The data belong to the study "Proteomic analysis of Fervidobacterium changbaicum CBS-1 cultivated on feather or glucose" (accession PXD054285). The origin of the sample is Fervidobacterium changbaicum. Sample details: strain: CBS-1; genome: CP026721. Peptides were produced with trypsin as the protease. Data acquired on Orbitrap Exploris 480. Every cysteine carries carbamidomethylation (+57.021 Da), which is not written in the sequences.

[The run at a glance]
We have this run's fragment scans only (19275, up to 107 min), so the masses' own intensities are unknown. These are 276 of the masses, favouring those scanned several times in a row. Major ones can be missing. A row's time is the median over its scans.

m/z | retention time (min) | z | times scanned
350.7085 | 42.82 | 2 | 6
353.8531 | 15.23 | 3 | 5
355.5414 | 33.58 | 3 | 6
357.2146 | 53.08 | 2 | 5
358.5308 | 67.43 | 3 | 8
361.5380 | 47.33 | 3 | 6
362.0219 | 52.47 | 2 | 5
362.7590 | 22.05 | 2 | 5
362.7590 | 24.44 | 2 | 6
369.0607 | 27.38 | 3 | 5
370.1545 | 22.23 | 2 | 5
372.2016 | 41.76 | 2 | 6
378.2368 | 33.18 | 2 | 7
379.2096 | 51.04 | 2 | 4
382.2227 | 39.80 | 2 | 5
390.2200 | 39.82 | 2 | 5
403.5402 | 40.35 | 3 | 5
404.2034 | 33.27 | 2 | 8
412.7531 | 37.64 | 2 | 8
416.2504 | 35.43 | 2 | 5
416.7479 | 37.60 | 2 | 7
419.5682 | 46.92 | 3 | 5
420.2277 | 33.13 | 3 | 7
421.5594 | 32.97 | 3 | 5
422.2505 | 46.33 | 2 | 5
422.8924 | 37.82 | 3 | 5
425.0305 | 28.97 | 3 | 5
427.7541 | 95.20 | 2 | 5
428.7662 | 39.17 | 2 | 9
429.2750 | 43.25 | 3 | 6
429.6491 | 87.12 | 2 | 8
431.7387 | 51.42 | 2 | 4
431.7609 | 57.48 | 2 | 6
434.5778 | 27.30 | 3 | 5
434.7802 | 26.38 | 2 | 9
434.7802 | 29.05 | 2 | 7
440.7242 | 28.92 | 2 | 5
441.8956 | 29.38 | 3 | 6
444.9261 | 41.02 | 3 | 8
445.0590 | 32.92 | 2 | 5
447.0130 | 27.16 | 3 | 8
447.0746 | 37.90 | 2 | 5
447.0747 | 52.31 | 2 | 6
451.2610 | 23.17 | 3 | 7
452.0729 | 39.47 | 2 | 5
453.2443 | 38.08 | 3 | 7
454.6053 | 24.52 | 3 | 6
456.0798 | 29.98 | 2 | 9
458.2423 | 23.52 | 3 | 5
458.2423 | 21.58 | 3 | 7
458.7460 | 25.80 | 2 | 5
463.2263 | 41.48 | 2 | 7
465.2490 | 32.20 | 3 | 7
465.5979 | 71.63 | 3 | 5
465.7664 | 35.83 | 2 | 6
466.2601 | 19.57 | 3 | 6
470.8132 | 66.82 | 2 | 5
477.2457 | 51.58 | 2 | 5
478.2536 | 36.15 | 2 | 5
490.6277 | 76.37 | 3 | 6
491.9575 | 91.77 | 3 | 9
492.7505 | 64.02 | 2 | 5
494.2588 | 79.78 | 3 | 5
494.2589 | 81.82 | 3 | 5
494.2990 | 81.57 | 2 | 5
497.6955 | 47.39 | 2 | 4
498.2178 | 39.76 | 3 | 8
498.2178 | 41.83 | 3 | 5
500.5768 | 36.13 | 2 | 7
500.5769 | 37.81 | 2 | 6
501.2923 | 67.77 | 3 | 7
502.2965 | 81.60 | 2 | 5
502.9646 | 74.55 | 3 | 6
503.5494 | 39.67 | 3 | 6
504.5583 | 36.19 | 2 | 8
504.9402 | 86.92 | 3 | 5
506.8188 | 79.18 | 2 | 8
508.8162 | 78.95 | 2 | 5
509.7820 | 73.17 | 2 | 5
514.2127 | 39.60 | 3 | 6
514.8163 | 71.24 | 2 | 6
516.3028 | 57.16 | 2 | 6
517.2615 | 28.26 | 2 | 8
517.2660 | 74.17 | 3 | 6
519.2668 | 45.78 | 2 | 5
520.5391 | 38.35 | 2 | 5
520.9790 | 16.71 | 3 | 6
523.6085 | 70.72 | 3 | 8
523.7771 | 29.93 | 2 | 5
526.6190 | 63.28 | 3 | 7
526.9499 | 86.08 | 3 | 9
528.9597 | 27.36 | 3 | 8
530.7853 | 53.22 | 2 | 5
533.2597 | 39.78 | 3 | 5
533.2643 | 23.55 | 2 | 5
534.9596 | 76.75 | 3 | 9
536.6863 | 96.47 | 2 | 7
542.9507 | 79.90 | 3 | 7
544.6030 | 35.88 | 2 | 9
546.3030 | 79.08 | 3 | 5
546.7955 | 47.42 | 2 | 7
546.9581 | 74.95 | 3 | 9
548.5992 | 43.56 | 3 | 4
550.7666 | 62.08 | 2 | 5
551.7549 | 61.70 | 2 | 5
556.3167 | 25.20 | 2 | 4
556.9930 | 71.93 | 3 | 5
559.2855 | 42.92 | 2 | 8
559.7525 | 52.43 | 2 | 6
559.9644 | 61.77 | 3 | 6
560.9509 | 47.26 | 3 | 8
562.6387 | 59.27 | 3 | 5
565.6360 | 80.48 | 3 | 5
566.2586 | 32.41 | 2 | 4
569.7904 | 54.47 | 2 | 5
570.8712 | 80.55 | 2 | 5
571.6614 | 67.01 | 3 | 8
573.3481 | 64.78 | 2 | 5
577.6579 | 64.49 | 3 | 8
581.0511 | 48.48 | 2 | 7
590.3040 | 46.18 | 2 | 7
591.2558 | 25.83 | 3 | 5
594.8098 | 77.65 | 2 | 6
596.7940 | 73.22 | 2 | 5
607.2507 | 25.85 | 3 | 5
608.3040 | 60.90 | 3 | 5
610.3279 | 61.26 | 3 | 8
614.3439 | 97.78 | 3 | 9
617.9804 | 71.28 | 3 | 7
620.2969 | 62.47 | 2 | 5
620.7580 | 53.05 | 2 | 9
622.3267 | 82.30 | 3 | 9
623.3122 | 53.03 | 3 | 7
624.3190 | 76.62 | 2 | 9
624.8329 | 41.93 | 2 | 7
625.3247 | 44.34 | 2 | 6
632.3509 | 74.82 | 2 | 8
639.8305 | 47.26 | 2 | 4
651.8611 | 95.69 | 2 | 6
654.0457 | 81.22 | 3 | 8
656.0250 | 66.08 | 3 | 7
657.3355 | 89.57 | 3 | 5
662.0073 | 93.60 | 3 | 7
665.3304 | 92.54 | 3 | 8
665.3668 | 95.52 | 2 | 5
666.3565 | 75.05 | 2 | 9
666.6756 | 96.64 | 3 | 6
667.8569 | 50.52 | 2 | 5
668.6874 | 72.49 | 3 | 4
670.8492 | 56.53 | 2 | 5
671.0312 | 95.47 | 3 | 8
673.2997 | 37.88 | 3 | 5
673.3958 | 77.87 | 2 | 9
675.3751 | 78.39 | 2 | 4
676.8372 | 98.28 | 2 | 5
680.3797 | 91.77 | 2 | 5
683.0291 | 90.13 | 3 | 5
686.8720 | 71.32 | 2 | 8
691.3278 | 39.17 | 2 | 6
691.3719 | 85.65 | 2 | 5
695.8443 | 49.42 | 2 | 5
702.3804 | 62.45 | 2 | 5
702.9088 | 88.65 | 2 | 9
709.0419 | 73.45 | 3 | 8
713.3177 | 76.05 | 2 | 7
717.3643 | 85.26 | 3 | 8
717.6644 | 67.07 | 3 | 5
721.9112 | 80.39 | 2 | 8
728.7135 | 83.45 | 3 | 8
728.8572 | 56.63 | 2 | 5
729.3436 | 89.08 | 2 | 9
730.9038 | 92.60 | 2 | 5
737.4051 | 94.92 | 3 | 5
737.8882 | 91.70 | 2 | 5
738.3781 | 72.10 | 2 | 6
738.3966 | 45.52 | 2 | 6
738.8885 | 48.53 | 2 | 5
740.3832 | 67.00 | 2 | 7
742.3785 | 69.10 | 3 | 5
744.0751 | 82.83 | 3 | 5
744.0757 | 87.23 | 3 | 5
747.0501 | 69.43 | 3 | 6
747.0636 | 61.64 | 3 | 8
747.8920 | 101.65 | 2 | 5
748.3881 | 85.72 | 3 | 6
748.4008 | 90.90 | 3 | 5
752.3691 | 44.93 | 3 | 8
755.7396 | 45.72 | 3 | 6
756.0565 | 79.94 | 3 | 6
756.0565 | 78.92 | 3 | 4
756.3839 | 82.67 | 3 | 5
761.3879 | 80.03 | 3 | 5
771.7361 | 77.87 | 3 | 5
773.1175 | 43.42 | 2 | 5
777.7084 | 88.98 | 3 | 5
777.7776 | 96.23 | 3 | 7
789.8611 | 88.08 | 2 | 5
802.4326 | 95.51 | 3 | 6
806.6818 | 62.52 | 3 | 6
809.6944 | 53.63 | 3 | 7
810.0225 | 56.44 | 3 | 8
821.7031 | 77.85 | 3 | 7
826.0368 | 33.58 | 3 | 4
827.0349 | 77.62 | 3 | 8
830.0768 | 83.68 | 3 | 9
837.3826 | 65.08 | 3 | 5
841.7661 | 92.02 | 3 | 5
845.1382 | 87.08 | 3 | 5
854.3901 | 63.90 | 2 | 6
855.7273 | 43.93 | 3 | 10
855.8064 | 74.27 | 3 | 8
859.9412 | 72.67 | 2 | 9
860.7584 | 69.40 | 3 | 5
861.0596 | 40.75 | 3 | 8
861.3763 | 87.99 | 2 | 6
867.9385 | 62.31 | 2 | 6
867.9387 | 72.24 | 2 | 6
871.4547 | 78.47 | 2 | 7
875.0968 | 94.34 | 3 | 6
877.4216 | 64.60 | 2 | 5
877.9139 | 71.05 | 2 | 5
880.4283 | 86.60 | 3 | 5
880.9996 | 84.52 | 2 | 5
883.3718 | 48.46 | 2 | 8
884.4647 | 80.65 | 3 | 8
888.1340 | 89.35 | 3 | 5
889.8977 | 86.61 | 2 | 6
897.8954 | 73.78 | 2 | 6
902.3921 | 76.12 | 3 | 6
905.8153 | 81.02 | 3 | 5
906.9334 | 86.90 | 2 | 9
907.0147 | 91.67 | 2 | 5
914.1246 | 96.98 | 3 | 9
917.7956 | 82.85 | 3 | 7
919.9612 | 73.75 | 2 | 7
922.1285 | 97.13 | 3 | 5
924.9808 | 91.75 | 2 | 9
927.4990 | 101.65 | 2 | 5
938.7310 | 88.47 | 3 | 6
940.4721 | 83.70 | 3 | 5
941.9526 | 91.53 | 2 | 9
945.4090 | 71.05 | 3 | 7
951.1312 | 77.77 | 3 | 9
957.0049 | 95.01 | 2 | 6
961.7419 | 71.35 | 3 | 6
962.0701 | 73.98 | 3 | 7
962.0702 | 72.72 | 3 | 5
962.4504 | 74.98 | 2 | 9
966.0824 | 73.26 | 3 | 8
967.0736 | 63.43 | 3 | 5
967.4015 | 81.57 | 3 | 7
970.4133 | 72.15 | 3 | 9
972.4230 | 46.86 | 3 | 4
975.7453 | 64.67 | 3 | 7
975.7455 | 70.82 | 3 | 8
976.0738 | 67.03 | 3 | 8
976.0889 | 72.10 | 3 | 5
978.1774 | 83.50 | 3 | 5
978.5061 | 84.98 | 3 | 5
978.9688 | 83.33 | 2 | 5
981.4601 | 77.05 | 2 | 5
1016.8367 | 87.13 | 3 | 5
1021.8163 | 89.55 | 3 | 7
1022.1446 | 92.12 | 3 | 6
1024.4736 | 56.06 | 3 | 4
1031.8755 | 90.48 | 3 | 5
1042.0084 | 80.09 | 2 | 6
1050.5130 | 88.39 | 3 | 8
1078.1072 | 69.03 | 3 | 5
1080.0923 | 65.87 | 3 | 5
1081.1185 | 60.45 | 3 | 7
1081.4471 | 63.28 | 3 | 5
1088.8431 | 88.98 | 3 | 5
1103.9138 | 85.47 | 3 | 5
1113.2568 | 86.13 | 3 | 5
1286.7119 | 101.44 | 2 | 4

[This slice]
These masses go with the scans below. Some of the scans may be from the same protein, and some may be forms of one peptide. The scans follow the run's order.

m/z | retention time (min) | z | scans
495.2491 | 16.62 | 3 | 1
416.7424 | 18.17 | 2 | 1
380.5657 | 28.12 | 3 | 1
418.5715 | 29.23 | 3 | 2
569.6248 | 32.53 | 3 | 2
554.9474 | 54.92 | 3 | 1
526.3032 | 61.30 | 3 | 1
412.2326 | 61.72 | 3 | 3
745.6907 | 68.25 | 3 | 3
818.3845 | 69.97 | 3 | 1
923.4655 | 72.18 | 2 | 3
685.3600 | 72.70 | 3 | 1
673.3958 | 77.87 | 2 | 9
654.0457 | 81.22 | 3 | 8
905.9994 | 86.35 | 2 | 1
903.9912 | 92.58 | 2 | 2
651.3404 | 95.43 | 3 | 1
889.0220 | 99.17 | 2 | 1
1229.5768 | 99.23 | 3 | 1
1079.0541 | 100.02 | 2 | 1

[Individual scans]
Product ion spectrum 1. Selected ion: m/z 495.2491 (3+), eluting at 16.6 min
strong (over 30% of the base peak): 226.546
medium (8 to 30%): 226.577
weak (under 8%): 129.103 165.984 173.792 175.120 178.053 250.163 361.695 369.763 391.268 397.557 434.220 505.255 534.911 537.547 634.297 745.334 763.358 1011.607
Possible sequences: {"KVHEIDQEACVR": "strong"}
Marked peaks: y1 (175.120), y3 (434.220), y4 (505.255), y5 (634.297), b6^2+ (361.695), y6-17 (745.334)

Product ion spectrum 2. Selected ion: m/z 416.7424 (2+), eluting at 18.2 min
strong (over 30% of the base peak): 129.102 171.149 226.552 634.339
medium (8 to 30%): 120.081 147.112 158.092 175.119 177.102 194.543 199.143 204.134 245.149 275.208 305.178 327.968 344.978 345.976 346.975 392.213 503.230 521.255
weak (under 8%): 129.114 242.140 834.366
Possible sequences: {"VVIESTGK": "very strong"}
Marked peaks: y1 (147.112), y2 (204.134), y3 (305.178), y4 (392.213), y5 (521.255), y6 (634.339), b2 (199.143), y1-18 (129.102), a2 (171.149)

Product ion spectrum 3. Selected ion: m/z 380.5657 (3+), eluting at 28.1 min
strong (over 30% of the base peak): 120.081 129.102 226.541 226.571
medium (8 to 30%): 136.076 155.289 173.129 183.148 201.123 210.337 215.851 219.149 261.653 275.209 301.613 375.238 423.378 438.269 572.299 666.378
Possible sequences: {"KVFVDLYKK": "very strong"}
Protein: Valine--tRNA ligase (valS, A0ABX5QU96)
Marked peaks: y2 (275.209), y3 (438.269), y5 (666.378), b3 (375.238), y1-18 (129.102), b5-17 (572.299), imm F (120.081), imm Y (136.076)

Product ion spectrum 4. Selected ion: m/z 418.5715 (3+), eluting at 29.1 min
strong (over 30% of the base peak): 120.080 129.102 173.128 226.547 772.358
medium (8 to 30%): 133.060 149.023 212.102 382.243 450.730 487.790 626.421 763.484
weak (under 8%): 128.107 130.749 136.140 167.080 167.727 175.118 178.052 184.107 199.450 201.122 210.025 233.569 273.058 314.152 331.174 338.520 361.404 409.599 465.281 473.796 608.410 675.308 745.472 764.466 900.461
Possible sequences: not identified

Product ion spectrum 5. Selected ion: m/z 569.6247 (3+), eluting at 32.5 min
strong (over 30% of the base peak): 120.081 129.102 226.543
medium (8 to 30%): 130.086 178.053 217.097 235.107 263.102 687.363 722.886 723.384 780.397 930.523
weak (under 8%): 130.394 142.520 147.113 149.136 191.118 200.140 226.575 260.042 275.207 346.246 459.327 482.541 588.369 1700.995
Possible sequences: {"FDAGEEKNDLELAKK": "very strong"}
Marked peaks: y1 (147.113), y2 (275.207), y3 (346.246), y4 (459.327), y5 (588.369), y8 (930.523), y12^2+ (687.363), y13^2+ (722.886), y14^2+ (780.397), b2 (263.102), y1-18 (129.102), y1-17 (130.086), a2 (235.107), int(AK) (200.140), imm F (120.081), y13^2+ 13C (723.384)

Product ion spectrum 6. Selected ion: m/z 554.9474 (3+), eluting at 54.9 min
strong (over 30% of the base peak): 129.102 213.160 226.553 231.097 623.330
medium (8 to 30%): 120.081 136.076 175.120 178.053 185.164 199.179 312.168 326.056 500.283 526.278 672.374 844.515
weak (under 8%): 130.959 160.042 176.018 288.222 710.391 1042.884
Possible sequences: {"NKEKEFTYPFFGR": "strong"}
Marked peaks: y1 (175.120), y4 (526.278), y5 (623.330), y5^2+ (312.168), b4 (500.283), imm F (120.081), imm Y (136.076)

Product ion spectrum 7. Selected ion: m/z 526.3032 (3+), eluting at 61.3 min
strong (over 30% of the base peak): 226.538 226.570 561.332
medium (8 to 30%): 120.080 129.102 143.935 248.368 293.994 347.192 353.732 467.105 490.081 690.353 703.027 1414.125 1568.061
Possible sequences: {"KVYAVVNLETLEAK": "weak"}
Marked peaks: y3 (347.192), y6 (690.353), b5 (561.332), y1-18 (129.102)

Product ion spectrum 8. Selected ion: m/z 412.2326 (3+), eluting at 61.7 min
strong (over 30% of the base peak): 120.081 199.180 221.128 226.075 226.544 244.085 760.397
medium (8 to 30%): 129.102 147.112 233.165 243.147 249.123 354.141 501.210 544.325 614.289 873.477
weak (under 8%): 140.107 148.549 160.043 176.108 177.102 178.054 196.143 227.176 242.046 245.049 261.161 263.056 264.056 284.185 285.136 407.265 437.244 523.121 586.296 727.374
Possible sequences: {"TFIISEHFIK": "very strong"}
Marked peaks: y1 (147.112), y3 (407.265), y4 (544.325), y6 (760.397), y7 (873.477), y7^2+ (437.244), b2 (249.123), y1-18 (129.102), a2 (221.128), int(II-28) (199.180), int(II) (227.176), int(FI-28) (233.165), int(FI) (261.161), int(HF) (285.136), int(SEH) (354.141), int(SEHF) (501.210), imm F (120.081)

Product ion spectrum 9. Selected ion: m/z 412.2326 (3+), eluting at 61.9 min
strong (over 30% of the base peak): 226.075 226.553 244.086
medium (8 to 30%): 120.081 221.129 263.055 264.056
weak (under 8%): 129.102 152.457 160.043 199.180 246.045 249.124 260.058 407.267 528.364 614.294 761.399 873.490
The same precursor as scan 8 and at about the same time. The peaks in common include scan 8's b2, y3 and y7.
Possible sequences: {"TFIISEHFIK": "strong"}
Marked peaks: y3 (407.267), y7 (873.490), b2 (249.124), y1-18 (129.102), a2 (221.129), imm F (120.081)

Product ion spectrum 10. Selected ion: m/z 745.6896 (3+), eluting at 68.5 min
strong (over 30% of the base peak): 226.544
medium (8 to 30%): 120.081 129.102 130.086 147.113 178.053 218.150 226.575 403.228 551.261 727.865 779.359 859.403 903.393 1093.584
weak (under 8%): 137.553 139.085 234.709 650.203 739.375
Possible sequences: unknown

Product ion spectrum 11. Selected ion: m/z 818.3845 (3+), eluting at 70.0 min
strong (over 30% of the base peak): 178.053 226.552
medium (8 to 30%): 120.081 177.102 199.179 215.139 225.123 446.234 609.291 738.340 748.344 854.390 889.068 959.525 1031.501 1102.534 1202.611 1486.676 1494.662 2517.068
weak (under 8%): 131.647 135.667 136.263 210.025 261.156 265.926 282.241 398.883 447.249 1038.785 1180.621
Possible sequences: {"ELGFEAVNVDNYAGHVEYGQGGK": "strong"}
Marked peaks: y3 (261.156), y5 (446.234), y6 (609.291), y7 (738.340), y10 (1031.501), y11 (1102.534), y14 (1494.662), y16^2+ (854.390), b2-18 (225.123), a2 (215.139), imm F (120.081)

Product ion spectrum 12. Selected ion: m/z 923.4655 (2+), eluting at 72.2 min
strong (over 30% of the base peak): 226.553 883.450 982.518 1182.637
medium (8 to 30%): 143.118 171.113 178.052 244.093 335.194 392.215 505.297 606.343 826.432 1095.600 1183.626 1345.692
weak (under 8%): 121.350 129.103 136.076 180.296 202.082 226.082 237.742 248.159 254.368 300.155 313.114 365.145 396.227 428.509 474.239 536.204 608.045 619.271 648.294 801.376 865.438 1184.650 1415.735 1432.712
Possible sequences: {"GLENSYSIVGGYTIGSTK": "very strong"}
Marked peaks: y2 (248.159), y3 (335.194), y4 (392.215), y5 (505.297), y6 (606.343), y8 (826.432), y9 (883.450), y10 (982.518), y11 (1095.600), y12 (1182.637), y13 (1345.692), y14 (1432.712), b2 (171.113), b3 (300.155), y1-18 (129.103), y9-18 (865.438), a2 (143.118), int(NS) (202.082), int(EN-18) (226.082), int(EN) (244.093), int(NSY) (365.145), imm Y (136.076)

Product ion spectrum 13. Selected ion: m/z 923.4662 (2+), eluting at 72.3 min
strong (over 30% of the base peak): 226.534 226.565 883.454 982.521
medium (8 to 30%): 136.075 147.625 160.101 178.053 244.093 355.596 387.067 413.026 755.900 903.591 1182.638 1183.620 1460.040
The same precursor as scan 12 and at about the same time. Recurring here: scan 12's y9, y10 and y12.
Possible sequences: {"GLENSYSIVGGYTIGSTK": "weak"}
Marked peaks: y9 (883.454), y10 (982.521), y12 (1182.638), imm Y (136.075)

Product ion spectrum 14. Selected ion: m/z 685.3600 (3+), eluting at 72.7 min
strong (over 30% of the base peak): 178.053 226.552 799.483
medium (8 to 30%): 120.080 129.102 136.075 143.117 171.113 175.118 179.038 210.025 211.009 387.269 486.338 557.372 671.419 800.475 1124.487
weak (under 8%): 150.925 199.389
Possible sequences: {"VAEFAEHAAESIGANAVLVR": "strong"}
Marked peaks: y1 (175.118), y3 (387.269), y4 (486.338), y5 (557.372), y6 (671.419), y8 (799.483), b2 (171.113), b11-18 (1124.487), a2 (143.117), imm F (120.080)

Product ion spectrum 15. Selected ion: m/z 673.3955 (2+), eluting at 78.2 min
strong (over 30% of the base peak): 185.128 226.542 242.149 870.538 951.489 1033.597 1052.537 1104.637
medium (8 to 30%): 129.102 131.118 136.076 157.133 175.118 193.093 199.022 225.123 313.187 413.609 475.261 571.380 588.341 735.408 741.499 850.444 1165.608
Possible sequences: {"IQAYEGIVIAIR": "strong"}
Protein: Large ribosomal subunit protein bL19 (rplS, A0ABX5QQ67)
Marked peaks: y1 (175.118), y7 (741.499), y8 (870.538), y9 (1033.597), y10 (1104.637), b2 (242.149), b3 (313.187), b2-17 (225.123), int(IA-28) (157.133), int(IA) (185.128), imm Y (136.076)

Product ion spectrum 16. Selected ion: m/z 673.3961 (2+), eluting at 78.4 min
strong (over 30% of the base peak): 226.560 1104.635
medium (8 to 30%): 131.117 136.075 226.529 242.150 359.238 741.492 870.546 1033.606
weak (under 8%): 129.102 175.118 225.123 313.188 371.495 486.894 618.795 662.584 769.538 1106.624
The same precursor as scan 15 and at about the same time. The peaks in common include that scan's b2, b3, y1, y7, y8, y9 and y10.
Possible sequences: {"IQAYEGIVIAIR": "very strong"}
Protein: Large ribosomal subunit protein bL19 (rplS, A0ABX5QQ67)
Marked peaks: y1 (175.118), y3 (359.238), y7 (741.492), y8 (870.546), y9 (1033.606), y10 (1104.635), b2 (242.150), b3 (313.188), b2-17 (225.123), imm Y (136.075)

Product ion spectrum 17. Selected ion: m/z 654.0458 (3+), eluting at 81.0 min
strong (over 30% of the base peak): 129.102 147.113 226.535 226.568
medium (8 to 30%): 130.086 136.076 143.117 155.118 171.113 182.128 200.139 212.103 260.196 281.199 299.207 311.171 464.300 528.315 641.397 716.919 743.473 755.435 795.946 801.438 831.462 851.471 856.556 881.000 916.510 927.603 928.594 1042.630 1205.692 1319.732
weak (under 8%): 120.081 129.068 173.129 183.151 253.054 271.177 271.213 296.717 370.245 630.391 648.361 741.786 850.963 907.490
Possible sequences: {"KAVASAINYDALIRDVLK": "very strong"}
Marked peaks: y1 (147.113), y2 (260.196), y5 (630.391), y6 (743.473), y7 (856.556), y8 (927.603), y8^2+ (464.300), y9 (1042.630), y10 (1205.692), y11 (1319.732), y12^2+ (716.919), y14^2+ (795.946), y15^2+ (831.462), y16^2+ (881.000), y17^2+ (916.510), b2 (200.139), b3 (299.207), b4 (370.245), b6 (528.315), b7 (641.397), b8 (755.435), b15^2+ (801.438), b16^2+ (850.963), y1-18 (129.102), y1-17 (130.086), b2-18 (182.128), b3-18 (281.199), a3 (271.213), precursor-17^3+ (648.361), int(AV-28) (143.117), int(AV) (171.113), imm Y (136.076), b16^2+ 13C (851.471)

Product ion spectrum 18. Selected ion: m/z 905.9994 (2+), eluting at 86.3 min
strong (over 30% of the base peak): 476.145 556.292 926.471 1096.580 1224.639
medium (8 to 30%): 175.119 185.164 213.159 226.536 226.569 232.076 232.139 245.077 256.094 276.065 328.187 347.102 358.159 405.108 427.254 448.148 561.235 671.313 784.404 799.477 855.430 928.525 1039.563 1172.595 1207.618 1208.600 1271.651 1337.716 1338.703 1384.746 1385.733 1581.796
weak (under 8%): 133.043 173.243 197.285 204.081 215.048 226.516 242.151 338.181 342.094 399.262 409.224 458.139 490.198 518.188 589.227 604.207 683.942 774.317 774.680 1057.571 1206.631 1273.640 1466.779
Possible sequences: {"VIDVLVDEEANGVLIGR": "very strong"}
Marked peaks: y1 (175.119), y2 (232.139), y8 (799.477), y9 (928.525), y10 (1057.571), y11 (1172.595), y12 (1271.651), y13 (1384.746), b2 (213.159), b3 (328.187), b4 (427.254), b14 (1466.779), y10-18 (1039.563), y15-17 (1581.796), a2 (185.164), a4 (399.262)
Probably mixed in: ACDEIQGIAAIDFAYR, charge 2, m/z 906.93; its peaks: b2 (232.076), y2 (338.181), b3 (347.102), b4 (476.145), y4 (556.292), b5 (589.227), y5 (671.313), y6 (784.404), y7 (855.430), y8 (926.471), y10 (1096.580), y11 (1224.639), y12 (1337.716)

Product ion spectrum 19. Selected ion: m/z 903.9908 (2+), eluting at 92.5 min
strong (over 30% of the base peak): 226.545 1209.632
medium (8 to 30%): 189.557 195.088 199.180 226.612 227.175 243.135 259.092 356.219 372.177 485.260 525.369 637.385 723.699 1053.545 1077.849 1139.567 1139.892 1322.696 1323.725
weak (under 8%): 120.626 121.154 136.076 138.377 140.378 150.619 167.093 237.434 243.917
Possible sequences: {"ILEELGVEDTATYLLK": "strong"}
Marked peaks: y5 (637.385), y9 (1053.545), y11 (1209.632), b2 (227.175), b3 (356.219), b4 (485.260), a2 (199.180), int(LEE) (372.177), imm Y (136.076)

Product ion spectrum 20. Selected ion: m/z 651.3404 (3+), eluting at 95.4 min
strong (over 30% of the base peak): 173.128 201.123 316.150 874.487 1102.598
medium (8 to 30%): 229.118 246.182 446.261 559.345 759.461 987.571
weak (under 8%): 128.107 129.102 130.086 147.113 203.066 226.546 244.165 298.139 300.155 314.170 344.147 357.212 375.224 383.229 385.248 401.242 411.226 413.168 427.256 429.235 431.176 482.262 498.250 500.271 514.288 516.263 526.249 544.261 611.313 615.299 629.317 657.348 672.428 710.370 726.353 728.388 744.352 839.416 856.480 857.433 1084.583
Possible sequences: none found
Part of the spectrum fits: SLDLDSIIAEVK, charge 2, m/z 651.86; its peaks: y1 (147.113), b2 (201.123), y2 (246.182), b3 (316.150), y3 (375.224), b4 (429.235), y4 (446.261), b5 (544.261), y5 (559.345), y6 (672.428), y7 (759.461), y8 (874.487), y9 (987.571), y10 (1102.598)

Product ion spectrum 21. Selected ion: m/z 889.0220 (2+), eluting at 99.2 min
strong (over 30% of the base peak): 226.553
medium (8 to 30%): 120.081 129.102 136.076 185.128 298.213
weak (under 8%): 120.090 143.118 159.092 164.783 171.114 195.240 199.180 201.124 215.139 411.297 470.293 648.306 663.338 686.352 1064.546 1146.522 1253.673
Possible sequences: {"LALLLSDYSILIVDTK": "strong"}
Marked peaks: y11 (1253.673), b2 (185.128), b3 (298.213), b4 (411.297), y1-18 (129.102), imm Y (136.076)

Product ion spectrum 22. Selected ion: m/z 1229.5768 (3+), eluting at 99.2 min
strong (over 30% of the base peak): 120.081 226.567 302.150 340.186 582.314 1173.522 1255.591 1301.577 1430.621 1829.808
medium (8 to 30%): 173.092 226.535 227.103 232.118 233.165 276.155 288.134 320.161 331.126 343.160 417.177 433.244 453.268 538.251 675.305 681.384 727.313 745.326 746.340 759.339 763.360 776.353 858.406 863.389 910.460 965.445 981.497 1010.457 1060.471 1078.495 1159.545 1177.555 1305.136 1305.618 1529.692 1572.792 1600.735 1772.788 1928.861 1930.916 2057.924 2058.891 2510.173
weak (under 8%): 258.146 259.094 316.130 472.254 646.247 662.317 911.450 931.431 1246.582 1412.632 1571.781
Possible sequences: {"ATFLGGDTWEVPEIIEVGGDAVEGAYFSTHFDEK": "very strong"}
Marked peaks: y2 (276.155), y4 (538.251), y5 (675.305), y6 (776.353), y7 (863.389), y8 (1010.457), y9 (1173.522), y11 (1301.577), y12 (1430.621), y13 (1529.692), y14 (1600.735), y16 (1772.788), y17 (1829.808), y18 (1928.861), y19 (2057.924), y23 (2510.173), y23^2+ (1255.591), y24^2+ (1305.136), b2 (173.092), b3 (320.161), b4 (433.244), b7 (662.317), b8 (763.360), b10 (1078.495), b11 (1177.555), y2-18 (258.146), y6-17 (759.339), y12-18 (1412.632), y23-18^2+ (1246.582), b3-18 (302.150), b5-18 (472.254), b9-18 (931.431), b10-18 (1060.471), b11-18 (1159.545), int(PE) (227.103), int(TW) (288.134), int(WE) (316.130), int(GGDT) (331.126), int(PEI) (340.186), int(LGGD) (343.160), int(TWE) (417.177), int(PEII) (453.268), int(PEIIE) (582.314), int(PEIIEV) (681.384), imm F (120.081)

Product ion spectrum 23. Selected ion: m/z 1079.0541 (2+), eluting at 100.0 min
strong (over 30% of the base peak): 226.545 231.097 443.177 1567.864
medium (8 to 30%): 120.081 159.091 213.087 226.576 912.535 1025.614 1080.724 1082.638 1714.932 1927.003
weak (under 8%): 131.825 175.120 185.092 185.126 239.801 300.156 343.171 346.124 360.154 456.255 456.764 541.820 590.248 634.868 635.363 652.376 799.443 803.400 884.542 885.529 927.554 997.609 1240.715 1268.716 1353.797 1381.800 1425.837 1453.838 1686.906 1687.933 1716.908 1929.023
Possible sequences: {"RGELPVFILGWLADFPDPD": "very strong"}
Marked peaks: y2 (231.097), y3 (346.124), y4 (443.177), y5 (590.248), b3 (343.171), b4 (456.255), b6 (652.376), b7 (799.443), b8 (912.535), b9 (1025.614), b10 (1082.638), b10^2+ (541.820), b11 (1268.716), b11^2+ (634.868), b12 (1381.800), b14 (1567.864), b15 (1714.932), b17 (1927.003), y2-18 (213.087), a11 (1240.715), a12 (1353.797), int(GEL) (300.156), int(DFP) (360.154), imm F (120.081), imm W (159.091)

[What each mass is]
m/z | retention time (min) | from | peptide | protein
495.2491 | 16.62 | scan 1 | KVHEIDQEACVR | -
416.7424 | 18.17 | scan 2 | VVIESTGK | -
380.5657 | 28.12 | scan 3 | KVFVDLYKK | valS
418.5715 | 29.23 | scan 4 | unknown | -
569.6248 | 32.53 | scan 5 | FDAGEEKNDLELAKK | -
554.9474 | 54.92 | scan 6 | NKEKEFTYPFFGR | -
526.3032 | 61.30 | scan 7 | KVYAVVNLETLEAK (uncertain) | -
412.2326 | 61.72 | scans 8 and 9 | TFIISEHFIK | -
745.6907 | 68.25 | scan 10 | unknown | -
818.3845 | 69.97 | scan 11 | ELGFEAVNVDNYAGHVEYGQGGK | -
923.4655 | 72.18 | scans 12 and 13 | GLENSYSIVGGYTIGSTK | -
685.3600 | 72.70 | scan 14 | VAEFAEHAAESIGANAVLVR | -
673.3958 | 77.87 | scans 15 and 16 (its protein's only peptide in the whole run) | IQAYEGIVIAIR | rplS (rests on one peptide)
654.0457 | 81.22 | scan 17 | KAVASAINYDALIRDVLK | -
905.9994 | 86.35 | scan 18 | VIDVLVDEEANGVLIGR | -
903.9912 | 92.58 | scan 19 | ILEELGVEDTATYLLK | -
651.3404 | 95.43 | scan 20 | unknown | -
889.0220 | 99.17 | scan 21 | LALLLSDYSILIVDTK | -
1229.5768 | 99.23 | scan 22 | ATFLGGDTWEVPEIIEVGGDAVEGAYFSTHFDEK | -
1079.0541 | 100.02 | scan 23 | RGELPVFILGWLADFPDPD | -